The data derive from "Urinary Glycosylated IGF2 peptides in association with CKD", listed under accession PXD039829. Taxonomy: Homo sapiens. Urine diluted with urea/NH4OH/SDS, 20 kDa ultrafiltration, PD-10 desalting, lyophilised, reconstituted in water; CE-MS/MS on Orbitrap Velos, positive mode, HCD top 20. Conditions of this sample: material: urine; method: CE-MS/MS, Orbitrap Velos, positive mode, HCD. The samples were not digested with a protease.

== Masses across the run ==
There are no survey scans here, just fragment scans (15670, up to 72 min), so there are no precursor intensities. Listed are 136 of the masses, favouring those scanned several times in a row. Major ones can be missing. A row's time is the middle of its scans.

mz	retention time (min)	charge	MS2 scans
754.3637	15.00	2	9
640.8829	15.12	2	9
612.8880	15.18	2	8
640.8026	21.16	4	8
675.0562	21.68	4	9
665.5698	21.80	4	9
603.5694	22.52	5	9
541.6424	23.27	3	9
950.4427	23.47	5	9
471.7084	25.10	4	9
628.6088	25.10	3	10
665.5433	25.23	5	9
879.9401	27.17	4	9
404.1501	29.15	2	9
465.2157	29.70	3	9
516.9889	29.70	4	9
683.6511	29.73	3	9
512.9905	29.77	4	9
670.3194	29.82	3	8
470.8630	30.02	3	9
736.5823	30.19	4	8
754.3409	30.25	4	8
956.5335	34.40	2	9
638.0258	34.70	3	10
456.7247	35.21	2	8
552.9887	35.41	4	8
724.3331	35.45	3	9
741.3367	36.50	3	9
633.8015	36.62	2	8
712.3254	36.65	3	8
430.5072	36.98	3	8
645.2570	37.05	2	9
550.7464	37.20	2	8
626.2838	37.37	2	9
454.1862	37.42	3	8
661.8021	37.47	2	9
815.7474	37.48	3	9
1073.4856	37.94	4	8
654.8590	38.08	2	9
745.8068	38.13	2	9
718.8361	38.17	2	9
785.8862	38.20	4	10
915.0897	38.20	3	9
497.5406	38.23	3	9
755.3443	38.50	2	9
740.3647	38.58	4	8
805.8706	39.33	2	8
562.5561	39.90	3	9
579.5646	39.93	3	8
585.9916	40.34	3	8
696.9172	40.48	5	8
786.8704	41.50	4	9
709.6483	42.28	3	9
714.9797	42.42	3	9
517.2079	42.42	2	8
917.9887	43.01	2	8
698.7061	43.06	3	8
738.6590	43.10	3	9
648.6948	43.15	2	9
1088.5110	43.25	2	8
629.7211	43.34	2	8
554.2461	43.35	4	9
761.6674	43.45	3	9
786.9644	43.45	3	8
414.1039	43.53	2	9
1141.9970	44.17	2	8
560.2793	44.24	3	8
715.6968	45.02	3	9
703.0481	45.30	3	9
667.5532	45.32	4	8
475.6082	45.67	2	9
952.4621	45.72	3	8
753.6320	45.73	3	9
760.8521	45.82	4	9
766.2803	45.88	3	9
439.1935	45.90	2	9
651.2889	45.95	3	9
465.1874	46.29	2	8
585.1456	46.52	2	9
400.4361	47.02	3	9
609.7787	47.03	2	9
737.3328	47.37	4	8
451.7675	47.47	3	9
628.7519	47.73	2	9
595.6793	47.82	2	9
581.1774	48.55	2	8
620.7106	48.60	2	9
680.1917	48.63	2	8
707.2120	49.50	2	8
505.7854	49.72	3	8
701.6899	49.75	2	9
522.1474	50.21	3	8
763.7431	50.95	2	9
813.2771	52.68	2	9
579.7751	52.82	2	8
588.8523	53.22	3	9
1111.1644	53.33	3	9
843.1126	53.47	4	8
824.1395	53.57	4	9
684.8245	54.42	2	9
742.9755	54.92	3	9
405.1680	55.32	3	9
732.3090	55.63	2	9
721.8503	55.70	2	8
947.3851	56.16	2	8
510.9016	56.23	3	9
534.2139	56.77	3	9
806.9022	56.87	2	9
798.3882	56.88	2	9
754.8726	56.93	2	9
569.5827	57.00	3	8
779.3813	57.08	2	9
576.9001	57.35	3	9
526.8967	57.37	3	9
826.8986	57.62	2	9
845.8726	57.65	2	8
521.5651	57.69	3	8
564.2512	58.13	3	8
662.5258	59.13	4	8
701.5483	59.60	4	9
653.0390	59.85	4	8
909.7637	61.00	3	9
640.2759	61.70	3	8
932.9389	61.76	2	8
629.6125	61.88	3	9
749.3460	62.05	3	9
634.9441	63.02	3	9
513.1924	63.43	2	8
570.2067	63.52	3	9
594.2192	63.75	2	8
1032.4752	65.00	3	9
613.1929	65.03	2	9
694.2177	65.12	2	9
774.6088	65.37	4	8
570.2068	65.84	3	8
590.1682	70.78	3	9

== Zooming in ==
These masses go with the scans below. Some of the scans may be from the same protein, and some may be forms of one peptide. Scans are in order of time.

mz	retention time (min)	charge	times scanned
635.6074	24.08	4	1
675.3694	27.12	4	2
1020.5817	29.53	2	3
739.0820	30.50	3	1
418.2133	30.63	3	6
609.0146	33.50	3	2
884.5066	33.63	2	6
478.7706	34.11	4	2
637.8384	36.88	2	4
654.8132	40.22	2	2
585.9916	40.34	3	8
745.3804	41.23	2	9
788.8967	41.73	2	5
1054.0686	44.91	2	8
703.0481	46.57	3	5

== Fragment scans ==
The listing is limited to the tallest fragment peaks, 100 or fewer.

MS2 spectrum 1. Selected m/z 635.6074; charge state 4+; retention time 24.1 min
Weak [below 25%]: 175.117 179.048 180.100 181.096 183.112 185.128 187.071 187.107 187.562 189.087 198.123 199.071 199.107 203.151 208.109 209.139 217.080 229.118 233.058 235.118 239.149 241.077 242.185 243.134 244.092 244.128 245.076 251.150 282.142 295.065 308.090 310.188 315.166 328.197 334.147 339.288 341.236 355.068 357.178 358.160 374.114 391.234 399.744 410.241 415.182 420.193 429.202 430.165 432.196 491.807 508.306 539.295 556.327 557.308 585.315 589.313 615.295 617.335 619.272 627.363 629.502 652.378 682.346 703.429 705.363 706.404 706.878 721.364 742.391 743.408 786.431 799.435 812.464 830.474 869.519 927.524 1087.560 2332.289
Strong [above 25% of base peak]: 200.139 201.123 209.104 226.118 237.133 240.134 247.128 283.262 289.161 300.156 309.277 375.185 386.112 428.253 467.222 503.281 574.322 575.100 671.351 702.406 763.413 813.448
Peptide: ALKDAKNKLEGLEDALQKAKQDL
Conf.: 99%
Other candidates: none
Protein: Keratin, type II cytoskeletal 6A (KRT6A, P02538) (or a close relative), a common contaminant
Identified fragments: y2 +DL 247.128, y3 +Q 375.185, y4 +K 503.281, y5 +A 574.322, y6 +K 702.406, y7 +Q 830.474, b2 +AL 185.128, b4 +KD 428.253, b8 869.519, b9++ +L 491.807, b10++ +E 556.327, b14++ 763.413, y2-H2O 229.118, y3-H2O 357.178, y3-NH3 358.160, y7-H2O 812.464, y7-NH3 813.448, b4-H2O 410.241, internal-LEG 300.156, internal-KDA 315.166, internal-QKA 328.197, internal-GLED 415.182

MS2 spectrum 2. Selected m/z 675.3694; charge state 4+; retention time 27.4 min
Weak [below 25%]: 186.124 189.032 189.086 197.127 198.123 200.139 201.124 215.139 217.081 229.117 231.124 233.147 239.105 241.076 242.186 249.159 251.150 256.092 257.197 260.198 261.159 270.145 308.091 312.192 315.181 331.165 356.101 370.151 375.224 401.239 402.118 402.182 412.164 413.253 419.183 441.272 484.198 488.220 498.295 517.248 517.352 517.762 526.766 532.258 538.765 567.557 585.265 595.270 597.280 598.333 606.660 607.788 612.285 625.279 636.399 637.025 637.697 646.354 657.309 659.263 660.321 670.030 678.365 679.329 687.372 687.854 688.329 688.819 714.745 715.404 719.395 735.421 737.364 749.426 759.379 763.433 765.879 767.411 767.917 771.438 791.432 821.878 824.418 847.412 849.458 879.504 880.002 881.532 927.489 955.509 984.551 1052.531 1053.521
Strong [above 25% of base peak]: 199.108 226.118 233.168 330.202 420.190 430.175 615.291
Peptide: FLKKHNLNPARKYFPQWEAPTL
Conf.: 90%
Other candidates: none
Protein: Pepsin A-4 (PGA4, P0DJD7) (or a close relative)
Identified fragments: y2 +TL 233.147, y3 +P 330.202, y4 +A 401.239, y15+++ 606.660, b2 +FL 261.159, b4 +KK 517.352, b7 +HNL 881.532, b7++ 441.272, b8++ +N 498.295, b14++ 879.504, y2-H2O 215.139, y3-H2O 312.192, b3-H2O++ 186.124, b5-H2O 636.399, a2 233.168, b14++ iso1 880.002

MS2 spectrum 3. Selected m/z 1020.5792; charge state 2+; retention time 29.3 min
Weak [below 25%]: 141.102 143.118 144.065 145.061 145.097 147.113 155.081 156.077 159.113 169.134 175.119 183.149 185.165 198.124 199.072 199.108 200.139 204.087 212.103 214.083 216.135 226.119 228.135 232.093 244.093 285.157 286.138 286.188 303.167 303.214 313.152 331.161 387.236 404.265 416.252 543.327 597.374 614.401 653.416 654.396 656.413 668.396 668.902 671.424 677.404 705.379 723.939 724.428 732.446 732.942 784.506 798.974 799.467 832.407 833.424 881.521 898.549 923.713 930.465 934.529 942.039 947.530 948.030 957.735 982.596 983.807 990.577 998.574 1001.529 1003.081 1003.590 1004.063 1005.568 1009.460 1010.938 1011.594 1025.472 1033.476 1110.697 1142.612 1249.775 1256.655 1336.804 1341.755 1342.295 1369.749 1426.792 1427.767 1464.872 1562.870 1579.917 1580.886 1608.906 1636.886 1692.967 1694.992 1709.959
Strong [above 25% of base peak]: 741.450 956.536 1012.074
Peptide: SGSVIDQSRVLNLGPITRK
Conf.: 99%
Other candidates: none
Protein: Uromodulin (UMOD, P07911)
Identified fragments: y1 +K 147.113, y2 +R 303.214, y3 +T 404.265, y5 +PI 614.401, y6 +G 671.424, y7 +L 784.506, y8 +N 898.549, y10 +VL 1110.697, y13++ +QSR 741.450, y14++ +D 798.974, b2 +SG 145.061, b3 +S 232.093, b4 +V 331.161, b9 930.465, b11 +VL 1142.612, b12 +N 1256.655, b13 +L 1369.749, b16 +GPI 1636.886, b18++ +TR 947.530, y2-NH3 286.188, y3-NH3 387.236, y5-NH3 597.374, y6-H2O 653.416, y6-NH3 654.396, y8-NH3 881.521, y11-NH3 1249.775, y12-NH3 1336.804, y12-NH3++ 668.902, y13-NH3 1464.872, y13-H2O++ 732.446, y13-NH3++ 732.942, y14-NH3 1579.917, y15-NH3 1692.967, b3-H2O 214.083, b4-H2O 313.152, b14-NH3++ 705.379, a4 303.167, a13 1341.755, a16 1608.906, parent-NH3++ 1012.074, internal-GP 155.081, internal-LN-CO 200.139, internal-LN 228.135, internal-DQ 244.093, internal-NLG 285.157, b18++ iso1 948.030

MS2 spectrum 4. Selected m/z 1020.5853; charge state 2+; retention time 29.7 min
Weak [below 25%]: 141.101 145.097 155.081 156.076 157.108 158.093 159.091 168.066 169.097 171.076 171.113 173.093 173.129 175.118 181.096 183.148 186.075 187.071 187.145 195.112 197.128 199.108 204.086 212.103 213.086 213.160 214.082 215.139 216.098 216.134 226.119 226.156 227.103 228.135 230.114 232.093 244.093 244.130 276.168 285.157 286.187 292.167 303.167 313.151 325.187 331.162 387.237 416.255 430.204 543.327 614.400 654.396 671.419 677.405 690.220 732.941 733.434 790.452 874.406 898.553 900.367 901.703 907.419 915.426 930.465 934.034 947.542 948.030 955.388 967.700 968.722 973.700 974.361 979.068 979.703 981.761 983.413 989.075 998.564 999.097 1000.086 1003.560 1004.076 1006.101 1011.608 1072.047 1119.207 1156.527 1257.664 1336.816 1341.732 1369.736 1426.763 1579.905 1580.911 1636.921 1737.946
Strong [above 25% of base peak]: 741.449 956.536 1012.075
The same precursor as scan 3 and at about the same time. The peaks in common include scan 3's b9, b13, b16, b18++, y5, y6, y8 and y13++.
Peptide: SGSVIDQSRVLNLGPITRK
Conf.: 99%
Other candidates: none
Protein: Uromodulin (UMOD, P07911)
Identified fragments: y5 614.400, y6 +G 671.419, y8 +NL 898.553, y13++ 741.449, b3 +SGS 232.093, b4 +V 331.162, b9 930.465, b13 1369.736, b14 +G 1426.763, b16 +PI 1636.921, b17 +T 1737.946, b18++ +R 947.542, y2-NH3 286.187, y3-NH3 387.237, y6-NH3 654.396, y12-NH3 1336.816, y13-NH3++ 732.941, y14-NH3 1579.905, y14-NH3++ 790.452, b3-H2O 214.082, b4-H2O 313.151, a4 303.167, parent-NH3++ 1012.075, internal-GSV-H2O 226.119, internal-GSV 244.130, internal-NLG 285.157, y14-NH3 iso1 1580.911

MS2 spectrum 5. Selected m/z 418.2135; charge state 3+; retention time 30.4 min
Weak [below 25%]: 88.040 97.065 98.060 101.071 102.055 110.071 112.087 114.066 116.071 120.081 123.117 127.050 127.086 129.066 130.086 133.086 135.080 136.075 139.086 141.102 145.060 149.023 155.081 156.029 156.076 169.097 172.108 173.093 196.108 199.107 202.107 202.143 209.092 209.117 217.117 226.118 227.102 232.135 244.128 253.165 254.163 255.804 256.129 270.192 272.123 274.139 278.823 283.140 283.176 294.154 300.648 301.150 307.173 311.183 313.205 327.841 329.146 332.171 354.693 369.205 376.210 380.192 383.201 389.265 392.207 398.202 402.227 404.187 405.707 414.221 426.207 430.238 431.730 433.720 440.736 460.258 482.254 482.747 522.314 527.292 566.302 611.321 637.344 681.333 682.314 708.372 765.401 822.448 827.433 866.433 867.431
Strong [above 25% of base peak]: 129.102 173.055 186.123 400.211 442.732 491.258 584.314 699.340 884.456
Peptide: DGVPGKDGPRGPT
Conf.: 99%
Other candidates: none
Protein: Collagen alpha-1(III) chain (COL3A1, P02461)
Identified fragments: y2 +PT 217.117, y3 +G 274.139, y4 +R 430.238, y5 +P 527.292, y6 +G 584.314, y7 +D 699.340, y8 +K 827.433, y8++ 414.221, y9 +G 884.456, y9++ 442.732, y10++ +P 491.258, y10+++ 327.841, b2 +DG 173.055, b3 +V 272.123, y1-H2O 102.055, y2-H2O 199.107, y3-H2O 256.129, y6-H2O 566.302, y7-H2O 681.333, y7-NH3 682.314, y8-NH3++ 405.707, y9-NH3 867.431, y10-H2O++ 482.254, y10-NH3++ 482.747, a1 88.040, a2 145.060, a3 244.128, internal-PG-CO 127.086, internal-PG 155.081, internal-GK 186.123, internal-PR 254.163, internal-PGK 283.176, internal-GKD 301.150, internal-GPR 311.183, internal-PGKD 398.202, internal-DGPR 426.207, imm(R-NH3) 112.087

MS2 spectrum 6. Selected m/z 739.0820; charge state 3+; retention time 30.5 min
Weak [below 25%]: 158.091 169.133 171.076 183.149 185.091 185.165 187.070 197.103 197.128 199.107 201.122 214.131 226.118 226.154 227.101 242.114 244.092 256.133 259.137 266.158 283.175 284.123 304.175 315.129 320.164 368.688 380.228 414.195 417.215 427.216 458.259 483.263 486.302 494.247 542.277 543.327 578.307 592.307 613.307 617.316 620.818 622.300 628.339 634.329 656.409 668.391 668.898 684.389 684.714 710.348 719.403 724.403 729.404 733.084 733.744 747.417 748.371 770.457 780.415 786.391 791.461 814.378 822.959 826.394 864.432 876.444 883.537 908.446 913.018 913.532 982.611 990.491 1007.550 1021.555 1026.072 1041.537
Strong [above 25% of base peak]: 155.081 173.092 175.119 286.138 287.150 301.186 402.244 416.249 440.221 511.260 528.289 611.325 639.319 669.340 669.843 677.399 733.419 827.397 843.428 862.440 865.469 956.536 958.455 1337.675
Peptide: FRSGSVIDQSRVLNLGPITR
Conf.: 99%
Other candidates: none
Protein: Uromodulin (UMOD, P07911)
Identified fragments: y1 +R 175.119, y4 +PIT 486.302, y5 +G 543.327, y6 +L 656.409, y7 +N 770.457, y8 +L 883.537, y9 +V 982.611, y12++ +QSR 677.399, y14++ +ID 791.461, y17++ +GSV 913.018, y18++ +S 956.536, b2 +FR 304.175, b6 634.329, b7 +I 747.417, b8 +D 862.440, b9 +Q 990.491, b11++ +SR 617.316, b14++ +VLN 780.415, b16++ +LG 865.469, y1-NH3 158.091, y2-NH3 259.137, y12-H2O++ 668.391, y12-NH3++ 668.898, y19-NH3++ 1026.072, b2-NH3 287.150, b7-H2O 729.404, parent-H2O+++ 733.084, parent-NH3+++ 733.419

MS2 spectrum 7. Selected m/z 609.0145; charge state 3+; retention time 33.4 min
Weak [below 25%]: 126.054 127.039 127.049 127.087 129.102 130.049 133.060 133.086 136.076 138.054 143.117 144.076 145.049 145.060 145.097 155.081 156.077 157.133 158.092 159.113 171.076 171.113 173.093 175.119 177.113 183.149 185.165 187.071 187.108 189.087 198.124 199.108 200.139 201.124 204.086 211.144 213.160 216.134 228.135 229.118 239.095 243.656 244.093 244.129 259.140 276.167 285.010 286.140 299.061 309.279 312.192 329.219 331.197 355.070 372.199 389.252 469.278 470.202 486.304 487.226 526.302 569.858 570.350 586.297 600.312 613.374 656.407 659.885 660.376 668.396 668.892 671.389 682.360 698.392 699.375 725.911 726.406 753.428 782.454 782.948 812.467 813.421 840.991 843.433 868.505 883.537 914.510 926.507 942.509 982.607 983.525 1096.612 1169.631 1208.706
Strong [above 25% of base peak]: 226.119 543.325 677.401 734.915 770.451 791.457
Compared with scan 6, this peptide measures about 390.20 Da lighter. The peaks in common include that scan's y4, y5, y6, y7, y8, y9, y12++ and y14++. Shifted by that mass: scan 6's b6 to 244.129 (b3 here).
Peptide: GSVIDQSRVLNLGPITR
Conf.: 99%
Other candidates: none
Protein: Uromodulin (UMOD, P07911)
Identified fragments: y1 +R 175.119, y2 +T 276.167, y3 +I 389.252, y4 +P 486.304, y4++ 243.656, y5 +G 543.325, y6 +L 656.407, y7 +N 770.451, y8 +L 883.537, y9 +V 982.607, y10++ +R 569.858, y11++ +S 613.374, y12++ +Q 677.401, y13++ +D 734.915, y14++ +I 791.457, y15++ +V 840.991, b2 +GS 145.060, b3 +V 244.129, b8 843.433, b9 +V 942.509, b11 +LN 1169.631, y1-NH3 158.092, y2-NH3 259.140, y4-NH3 469.278, y5-NH3 526.302, y7-NH3 753.428, y11-NH3 1208.706, y12-H2O++ 668.396, y12-NH3++ 668.892, y13-H2O++ 725.911, y13-NH3++ 726.406, y14-H2O++ 782.454, y14-NH3++ 782.948, b2-H2O 127.049, b3-H2O 226.119, a3 216.134, a9 914.510, internal-GP-CO 127.087, internal-LG-CO 143.117, internal-GP 155.081, internal-SV-CO 159.113, internal-LG 171.113, internal-PI-CO 183.149, internal-VI-CO 185.165, internal-SV 187.108, internal-LN-CO 200.139, internal-ID-CO 201.124, internal-PI 211.144, internal-VI 213.160, internal-LN 228.135, internal-ID 229.118, internal-DQ 244.093, internal-PIT 312.192, internal-QSR 372.199, internal-DQSR 487.226

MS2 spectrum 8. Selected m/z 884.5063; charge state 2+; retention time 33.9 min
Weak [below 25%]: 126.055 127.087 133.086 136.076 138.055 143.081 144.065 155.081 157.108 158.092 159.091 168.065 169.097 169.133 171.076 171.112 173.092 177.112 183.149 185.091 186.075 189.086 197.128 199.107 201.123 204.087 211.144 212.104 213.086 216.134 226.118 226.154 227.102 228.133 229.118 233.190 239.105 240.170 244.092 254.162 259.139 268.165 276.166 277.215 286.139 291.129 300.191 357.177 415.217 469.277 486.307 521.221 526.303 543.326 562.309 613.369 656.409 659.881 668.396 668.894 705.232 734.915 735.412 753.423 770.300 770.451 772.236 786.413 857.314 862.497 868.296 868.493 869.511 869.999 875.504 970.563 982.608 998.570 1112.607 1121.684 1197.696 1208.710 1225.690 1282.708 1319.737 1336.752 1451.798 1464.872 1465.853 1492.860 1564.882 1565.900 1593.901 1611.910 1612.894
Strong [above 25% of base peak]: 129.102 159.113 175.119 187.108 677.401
Relative to scan 7, the neutral mass is about 57.02 Da lighter. Recurring here: that scan's y4, y5, y6, y7, y9, y11++, y12++ and y13++. Shifted by that mass: that scan's b3 to 187.108 (b2 here), b8 to 786.413 (b7 here), b11 to 1112.607 (b10 here).
Peptide: SVIDQSRVLNLGPITR
Conf.: 99%
Other candidates: none
Protein: Uromodulin (UMOD, P07911)
Identified fragments: y1 +R 175.119, y2 +T 276.166, y4 +PI 486.307, y5 +G 543.326, y6 +L 656.409, y7 +N 770.451, y9 +VL 982.608, y11++ +SR 613.369, y12++ +Q 677.401, y13++ +D 734.915, b2 +SV 187.108, b3 +I 300.191, b4 +D 415.217, b7 +QSR 786.413, b9 +VL 998.570, b10 +N 1112.607, b11 +L 1225.690, b12 +G 1282.708, b14 +PI 1492.860, b15 +T 1593.901, y1-H2O 157.108, y1-NH3 158.092, y2-NH3 259.139, y4-NH3 469.277, y5-NH3 526.303, y7-NH3 753.423, y10-NH3 1121.684, y11-NH3 1208.710, y12-NH3 1336.752, y12-H2O++ 668.396, y12-NH3++ 668.894, y13-NH3 1451.798, y14-NH3 1564.882, b2-H2O 169.097, a2 159.113, a9 970.563, a11 1197.696, a15 1565.900, parent-H2O++ 875.504, internal-GP-CO 127.087, internal-GP 155.081, internal-LG 171.112, internal-PI-CO 183.149, internal-ID-CO 201.123, internal-PI 211.144, internal-LN 228.133, internal-ID 229.118, internal-DQ 244.092, internal-LGP 268.165, internal-IDQ 357.177, y13++ iso1 735.412

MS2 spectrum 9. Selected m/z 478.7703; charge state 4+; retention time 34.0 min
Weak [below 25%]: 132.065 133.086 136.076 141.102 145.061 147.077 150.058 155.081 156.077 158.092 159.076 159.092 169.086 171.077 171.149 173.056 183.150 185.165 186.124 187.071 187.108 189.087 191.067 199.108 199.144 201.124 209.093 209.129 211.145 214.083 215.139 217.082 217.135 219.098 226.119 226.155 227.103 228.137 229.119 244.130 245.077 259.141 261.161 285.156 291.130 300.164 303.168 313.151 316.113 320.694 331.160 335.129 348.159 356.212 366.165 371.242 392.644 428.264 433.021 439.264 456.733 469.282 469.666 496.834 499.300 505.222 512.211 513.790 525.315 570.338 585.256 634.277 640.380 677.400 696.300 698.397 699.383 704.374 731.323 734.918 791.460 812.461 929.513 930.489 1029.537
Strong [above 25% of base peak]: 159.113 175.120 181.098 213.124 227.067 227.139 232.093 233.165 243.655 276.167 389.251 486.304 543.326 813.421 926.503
Relative to scan 7, this peptide measures about 87.03 Da heavier. The peaks in common include scan 7's y2, y3, y4, y4++, y5, y12++, y13++ and y14++. Shifted by that mass: that scan's b2 to 232.093 (b3 here), b3 to 331.160 (b4 here), b9 to 1029.537 (b10 here).
Peptide: SGSVIDQSRVLNLGPITR
Conf.: 99%
Other candidates: none
Protein: Uromodulin (UMOD, P07911)
Identified fragments: y1 +R 175.120, y2 +T 276.167, y3 +I 389.251, y4 +P 486.304, y4++ 243.655, y5 +G 543.326, y12++ 677.400, y13++ +D 734.918, y14++ +I 791.460, b2 +SG 145.061, b3 +S 232.093, b4 +V 331.160, b10 1029.537, y1-NH3 158.092, y2-NH3 259.141, y3-H2O 371.242, y3-H2O++ 186.124, y4-NH3 469.282, y5-H2O 525.315, b3-H2O 214.083, b4-H2O 313.151, b9-H2O++ 456.733, a4 303.168, internal-GSV-H2O 226.119, internal-GSV 244.130, internal-NLG 285.156

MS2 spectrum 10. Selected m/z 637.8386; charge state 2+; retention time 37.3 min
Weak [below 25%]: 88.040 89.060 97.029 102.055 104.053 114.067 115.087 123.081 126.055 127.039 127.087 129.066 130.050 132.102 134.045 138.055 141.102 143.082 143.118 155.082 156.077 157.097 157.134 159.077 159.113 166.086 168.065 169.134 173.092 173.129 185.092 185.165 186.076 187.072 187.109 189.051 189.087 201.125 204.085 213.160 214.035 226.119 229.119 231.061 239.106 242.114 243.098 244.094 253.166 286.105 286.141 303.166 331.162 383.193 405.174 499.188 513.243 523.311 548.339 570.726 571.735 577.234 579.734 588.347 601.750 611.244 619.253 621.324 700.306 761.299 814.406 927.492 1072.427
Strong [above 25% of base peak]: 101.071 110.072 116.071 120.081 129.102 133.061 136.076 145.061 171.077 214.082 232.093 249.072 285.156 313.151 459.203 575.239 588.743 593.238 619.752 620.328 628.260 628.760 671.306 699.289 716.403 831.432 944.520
Against scan 9, the neutral mass is about 637.39 Da lighter. Recurring here: that scan's b2, b3 and b4.
Peptide: SGSVIDQSRVLN
Conf.: 99%
Other candidates: none
Protein: Uromodulin (UMOD, P07911)
Identified fragments: y1 +N 133.061, y5 588.347, y6 +Q 716.403, y7 +D 831.432, y8 +I 944.520, b2 +SG 145.061, b3 +S 232.093, b4 +V 331.162, y2-NH3 229.119, y7-NH3 814.406, y8-NH3 927.492, b3-H2O 214.082, b4-H2O 313.151, a4 303.166, imm(D) 88.040, imm(Q) 101.071

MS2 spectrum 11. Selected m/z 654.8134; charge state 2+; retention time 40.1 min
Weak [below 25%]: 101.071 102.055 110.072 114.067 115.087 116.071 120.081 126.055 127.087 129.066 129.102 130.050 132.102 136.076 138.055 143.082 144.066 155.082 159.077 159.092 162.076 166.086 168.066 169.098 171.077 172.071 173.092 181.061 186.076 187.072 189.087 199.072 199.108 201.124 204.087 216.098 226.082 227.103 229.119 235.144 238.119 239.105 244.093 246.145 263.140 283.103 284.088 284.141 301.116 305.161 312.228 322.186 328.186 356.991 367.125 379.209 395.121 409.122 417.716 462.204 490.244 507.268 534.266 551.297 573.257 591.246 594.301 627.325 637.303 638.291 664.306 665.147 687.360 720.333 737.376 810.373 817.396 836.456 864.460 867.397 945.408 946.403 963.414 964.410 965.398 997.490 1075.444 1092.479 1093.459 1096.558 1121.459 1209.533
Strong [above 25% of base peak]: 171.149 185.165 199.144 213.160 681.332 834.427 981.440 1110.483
Peptide: VVENGESSQGRF
Conf.: 99%
Other candidates: none
Protein: Uromodulin (UMOD, P07911)
Identified fragments: y1 +F 166.086, y2 +R 322.186, y3 +G 379.209, y4 +Q 507.268, y5 +S 594.301, y6 +S 681.332, y7 +E 810.373, y8 +G 867.397, y9 +N 981.440, y10 +E 1110.483, b2 +VV 199.144, b3 +E 328.186, y2-NH3 305.161, y4-NH3 490.244, y6-NH3 664.306, y9-NH3 964.410, y10-H2O 1092.479, y10-NH3 1093.459, a2 171.149, internal-GE-CO 159.077, internal-NG 172.071, internal-GE 187.072, internal-VE-CO 201.124, internal-SQ 216.098, internal-EN-H2O 226.082, internal-VE 229.119, internal-EN 244.093, internal-ENG-H2O 283.103, internal-ENG 301.116, imm(Q) 101.071, imm(E) 102.055, imm(F) 120.081

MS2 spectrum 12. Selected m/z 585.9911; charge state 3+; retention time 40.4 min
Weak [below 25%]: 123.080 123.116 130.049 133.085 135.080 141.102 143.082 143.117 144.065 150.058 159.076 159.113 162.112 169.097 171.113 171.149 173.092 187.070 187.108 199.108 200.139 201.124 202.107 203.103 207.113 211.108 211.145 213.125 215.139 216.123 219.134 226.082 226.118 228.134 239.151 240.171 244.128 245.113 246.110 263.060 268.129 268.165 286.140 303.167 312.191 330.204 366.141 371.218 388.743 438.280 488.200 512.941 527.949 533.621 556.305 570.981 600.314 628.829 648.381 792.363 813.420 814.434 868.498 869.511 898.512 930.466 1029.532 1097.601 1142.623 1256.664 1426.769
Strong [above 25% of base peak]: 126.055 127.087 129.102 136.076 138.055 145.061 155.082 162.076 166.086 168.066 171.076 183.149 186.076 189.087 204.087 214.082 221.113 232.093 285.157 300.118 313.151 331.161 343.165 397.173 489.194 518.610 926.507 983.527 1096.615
Relative to scan 9, this peptide measures about 156.10 Da lighter. Recurring here: scan 9's b2, b3, b4 and b10. Moved by the same mass: scan 9's y4 to 330.204 (y3 here).
Peptide: SGSVIDQSRVLNLGPIT
Conf.: 90%
Other candidates: none
Protein: Uromodulin (UMOD, P07911)
Identified fragments: y3 +PIT 330.204, b2 +SG 145.061, b3 +S 232.093, b4 +V 331.161, b9 930.466, b10 +V 1029.532, b11 +L 1142.623, b12 +N 1256.664, b12++ 628.829, b14 +LG 1426.769, y2-H2O 215.139, y3-H2O 312.191, b3-H2O 214.082, b4-H2O 313.151, a4 303.167

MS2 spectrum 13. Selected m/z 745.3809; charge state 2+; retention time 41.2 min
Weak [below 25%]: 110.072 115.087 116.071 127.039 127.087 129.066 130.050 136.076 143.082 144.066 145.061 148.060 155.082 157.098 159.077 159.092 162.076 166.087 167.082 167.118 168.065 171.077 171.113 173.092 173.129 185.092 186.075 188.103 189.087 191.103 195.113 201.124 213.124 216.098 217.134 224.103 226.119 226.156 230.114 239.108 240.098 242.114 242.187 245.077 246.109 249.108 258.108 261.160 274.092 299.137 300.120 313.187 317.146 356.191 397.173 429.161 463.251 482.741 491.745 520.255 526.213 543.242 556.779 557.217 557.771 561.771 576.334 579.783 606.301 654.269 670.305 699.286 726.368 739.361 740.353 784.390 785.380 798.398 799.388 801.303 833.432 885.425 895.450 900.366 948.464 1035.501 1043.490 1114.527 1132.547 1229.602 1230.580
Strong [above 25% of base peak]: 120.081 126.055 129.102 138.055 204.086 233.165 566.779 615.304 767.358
Peptide: IFPPSDEQLKSGTA
Conf.: 99%
Other candidates: none
Protein: Immunoglobulin kappa constant (IGKC, P01834) (or a close relative)
Identified fragments: y2 +TA 191.103, y5 +KSG 463.251, y6 +L 576.334, y8 +EQ 833.432, y9 +D 948.464, y10 +S 1035.501, y11 +P 1132.547, y11++ 566.779, y12 +P 1229.602, y12++ 615.304, b2 +IF 261.160, y2-H2O 173.092, y3-H2O 230.114, y4-H2O 317.146, y11-H2O++ 557.771, y12-H2O++ 606.301, a2 233.165, internal-SGT 246.109, internal-PSD 300.120, internal-PPSD 397.173, internal-PSDE 429.161, internal-PPSDE 526.213, internal-PSDEQ 557.217, internal-PPSDEQ 654.269, internal-PSDEQL 670.305, imm(F) 120.081

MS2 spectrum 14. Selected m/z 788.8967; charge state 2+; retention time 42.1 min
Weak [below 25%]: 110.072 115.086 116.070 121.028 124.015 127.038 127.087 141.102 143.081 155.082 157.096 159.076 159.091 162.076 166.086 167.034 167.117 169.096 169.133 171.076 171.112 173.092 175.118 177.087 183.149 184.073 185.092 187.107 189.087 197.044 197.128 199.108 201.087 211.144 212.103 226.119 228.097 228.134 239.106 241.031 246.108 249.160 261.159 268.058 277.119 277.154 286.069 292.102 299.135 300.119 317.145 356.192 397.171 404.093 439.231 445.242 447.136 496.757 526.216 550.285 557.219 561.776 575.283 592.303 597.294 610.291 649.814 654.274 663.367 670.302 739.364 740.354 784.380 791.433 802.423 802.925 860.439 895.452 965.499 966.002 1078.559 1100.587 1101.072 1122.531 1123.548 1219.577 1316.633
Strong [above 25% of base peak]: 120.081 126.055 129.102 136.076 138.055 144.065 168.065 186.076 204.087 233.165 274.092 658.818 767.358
Compared with scan 13, this peptide measures about 87.03 Da heavier. Recurring here: scan 13's b2. Shifted by that mass, divided by the ion's charge: scan 13's y5 to 550.285 (y6 here), y6 to 663.367 (y7 here), y10 to 1122.531 (y11 here), y11 to 1219.577 (y12 here), y11++ to 610.291 (y12++ here).
Peptide: IFPPSDEQLKSGTAS
Conf.: 99%
Other candidates: none
Protein: Immunoglobulin kappa constant (IGKC, P01834) (or a close relative)
Identified fragments: y2 +AS 177.087, y6 550.285, y7 +L 663.367, y8 +Q 791.433, y11 +SDE 1122.531, y11++ 561.776, y12 +P 1219.577, y12++ 610.291, y13 +P 1316.633, y13++ 658.818, b2 +IF 261.159, y2-H2O 159.076, y4-H2O 317.145, y13-H2O++ 649.814, a2 233.165, internal-SGT-H2O 228.097, internal-SGT 246.108, internal-PSD 300.119, internal-PPSD 397.171, internal-PPSDE 526.216, internal-PSDEQ 557.219, internal-PPSDEQ 654.274, internal-PSDEQL 670.302, imm(F) 120.081

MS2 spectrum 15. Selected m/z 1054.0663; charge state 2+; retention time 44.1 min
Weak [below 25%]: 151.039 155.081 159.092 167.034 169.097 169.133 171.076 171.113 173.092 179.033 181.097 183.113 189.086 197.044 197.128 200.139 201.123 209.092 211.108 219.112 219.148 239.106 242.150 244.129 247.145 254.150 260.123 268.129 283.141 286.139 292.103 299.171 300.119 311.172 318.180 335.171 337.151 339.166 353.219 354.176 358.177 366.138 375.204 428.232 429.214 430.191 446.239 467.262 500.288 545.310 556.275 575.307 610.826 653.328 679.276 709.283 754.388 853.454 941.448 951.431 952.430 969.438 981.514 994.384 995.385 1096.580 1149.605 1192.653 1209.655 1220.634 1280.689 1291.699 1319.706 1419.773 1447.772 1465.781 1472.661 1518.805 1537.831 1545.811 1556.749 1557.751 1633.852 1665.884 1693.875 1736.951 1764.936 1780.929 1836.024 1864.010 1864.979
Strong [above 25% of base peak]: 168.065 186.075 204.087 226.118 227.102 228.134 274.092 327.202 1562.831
Peptide: VQVFAPANALPARSEAAAVQP
Conf.: 99%
Other candidates: none
Protein: Phosphoinositide-3-kinase-interacting protein 1 (PIK3IP1, Q96FE7)
Identified fragments: y2 +QP 244.129, y11 1096.580, y12 +L 1209.655, y13 +A 1280.689, y15 +AN 1465.781, y16 +P 1562.831, y17 +A 1633.852, y18 +F 1780.929, b2 +VQ 228.134, b3 +V 327.202, b5 +FA 545.310, b17 1693.875, b18 +A 1764.936, b19 +V 1864.010, y2-H2O 226.118, y2-NH3 227.102, y10-H2O 981.514, y15-H2O 1447.772, y16-NH3 1545.811, b2-NH3 211.108, a2 200.139, a18 1736.951, internal-AAV 242.150, internal-PAN 283.141, internal-NAL 299.171, internal-VFA 318.180, internal-ALPA 353.219, internal-APAN 354.176, internal-QVF 375.204, internal-QVFA 446.239, internal-PANAL 467.262

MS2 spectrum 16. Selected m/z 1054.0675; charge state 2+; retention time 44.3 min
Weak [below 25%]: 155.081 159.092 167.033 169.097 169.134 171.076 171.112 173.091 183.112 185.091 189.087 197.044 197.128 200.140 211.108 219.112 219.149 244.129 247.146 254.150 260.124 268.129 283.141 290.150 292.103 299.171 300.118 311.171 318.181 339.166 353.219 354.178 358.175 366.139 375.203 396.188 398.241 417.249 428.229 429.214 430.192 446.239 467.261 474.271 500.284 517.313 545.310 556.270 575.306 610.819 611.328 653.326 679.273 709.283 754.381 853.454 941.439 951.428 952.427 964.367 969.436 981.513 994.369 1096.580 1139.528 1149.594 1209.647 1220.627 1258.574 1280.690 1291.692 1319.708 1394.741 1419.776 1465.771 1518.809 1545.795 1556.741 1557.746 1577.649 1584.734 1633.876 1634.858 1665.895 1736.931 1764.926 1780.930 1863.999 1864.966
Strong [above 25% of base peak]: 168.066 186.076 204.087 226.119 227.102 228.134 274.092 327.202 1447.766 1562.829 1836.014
The same precursor as scan 15 and at about the same time. Shared peaks include that scan's y2, y11, y12, y13, y15, y16, y17 and y18.
Peptide: VQVFAPANALPARSEAAAVQP
Conf.: 99%
Other candidates: none
Protein: Phosphoinositide-3-kinase-interacting protein 1 (PIK3IP1, Q96FE7)
Identified fragments: y2 +QP 244.129, y11 1096.580, y12 +L 1209.647, y13 +A 1280.690, y14 +N 1394.741, y15 +A 1465.771, y16 +P 1562.829, y17 +A 1633.876, y18 +F 1780.930, b2 +VQ 228.134, b3 +V 327.202, b4 +F 474.271, b5 +A 545.310, b18 1764.926, b19 +V 1863.999, y2-H2O 226.119, y2-NH3 227.102, y8-H2O 754.381, y10-H2O 981.513, y15-H2O 1447.766, y16-NH3 1545.795, b2-NH3 211.108, a2 200.140, a5 517.313, a19 1836.014, internal-PAN 283.141, internal-NAL 299.171, internal-VFA 318.181, internal-ALPA 353.219, internal-APAN 354.178, internal-QVF 375.203, internal-QVFA 446.239, internal-PANAL 467.261

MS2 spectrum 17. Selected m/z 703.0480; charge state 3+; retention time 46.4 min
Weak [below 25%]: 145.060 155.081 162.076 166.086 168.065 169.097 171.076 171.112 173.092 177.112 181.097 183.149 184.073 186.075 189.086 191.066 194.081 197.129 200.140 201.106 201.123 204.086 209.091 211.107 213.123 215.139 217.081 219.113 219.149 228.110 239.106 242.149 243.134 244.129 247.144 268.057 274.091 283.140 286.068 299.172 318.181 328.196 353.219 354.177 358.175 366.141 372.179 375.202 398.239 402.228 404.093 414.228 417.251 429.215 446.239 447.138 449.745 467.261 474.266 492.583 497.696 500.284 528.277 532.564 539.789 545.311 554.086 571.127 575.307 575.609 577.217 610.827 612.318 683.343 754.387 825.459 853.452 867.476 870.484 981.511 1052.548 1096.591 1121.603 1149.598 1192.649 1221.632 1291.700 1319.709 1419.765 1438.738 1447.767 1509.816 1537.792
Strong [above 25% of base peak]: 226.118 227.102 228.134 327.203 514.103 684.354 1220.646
The same neutral mass as scan 16, at another charge, but 2 min later. The peaks in common include that scan's b2, b3, b4, b5, y2 and y11.
Peptide: VQVFAPANALPARSEAAAVQP
Conf.: 90%
Other candidates: none
Protein: Phosphoinositide-3-kinase-interacting protein 1 (PIK3IP1, Q96FE7)
Identified fragments: y2 +QP 244.129, y4 +AV 414.228, y11 1096.591, b2 +VQ 228.134, b3 +V 327.203, b4 +F 474.266, b5 +A 545.311, y2-H2O 226.118, y2-NH3 227.102, y8-H2O 754.387, y10-H2O 981.511, y11-H2O++ 539.789, y12-NH3 1192.649, y15-H2O 1447.767, b2-NH3 211.107, b5-NH3 528.277, a2 200.140, internal-AAV 242.149, internal-PAN 283.140, internal-NAL 299.172, internal-VFA 318.181, internal-ALPA 353.219, internal-APAN 354.177, internal-QVF 375.202, internal-QVFA 446.239, internal-PANAL 467.261

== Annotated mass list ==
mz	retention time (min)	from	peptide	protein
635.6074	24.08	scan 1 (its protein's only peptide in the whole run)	ALKDAKNKLEGLEDALQKAKQDL	KRT6A (or a close relative), a contaminant (rests on one peptide)
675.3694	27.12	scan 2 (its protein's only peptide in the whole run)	FLKKHNLNPARKYFPQWEAPTL	PGA4 (or a close relative) (rests on one peptide)
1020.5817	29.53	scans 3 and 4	SGSVIDQSRVLNLGPITRK	UMOD
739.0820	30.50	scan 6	FRSGSVIDQSRVLNLGPITR	UMOD
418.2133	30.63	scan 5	DGVPGKDGPRGPT	COL3A1
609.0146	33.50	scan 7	GSVIDQSRVLNLGPITR	UMOD
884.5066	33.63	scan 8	SVIDQSRVLNLGPITR	UMOD
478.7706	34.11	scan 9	SGSVIDQSRVLNLGPITR	UMOD
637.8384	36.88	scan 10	SGSVIDQSRVLN	UMOD
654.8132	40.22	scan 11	VVENGESSQGRF	UMOD
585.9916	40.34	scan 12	SGSVIDQSRVLNLGPIT	UMOD
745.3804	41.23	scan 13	IFPPSDEQLKSGTA	IGKC (or a close relative)
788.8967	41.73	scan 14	IFPPSDEQLKSGTAS	IGKC (or a close relative)
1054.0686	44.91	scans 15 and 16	VQVFAPANALPARSEAAAVQP	PIK3IP1
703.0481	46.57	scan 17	VQVFAPANALPARSEAAAVQP	PIK3IP1

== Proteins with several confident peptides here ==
- Scans 3, 4, 6, 7, 8, 9, 10, 11 and 12: 8 peptides of Uromodulin (UMOD, P07911). These scans cover residues 537-548 and 587-607 of its 640 residues.
- Scans 13 and 14: 2 peptides of Immunoglobulin kappa constant (IGKC, P01834). These scans cover residues 10-24 of its 107 residues. Each could also come from a close relative.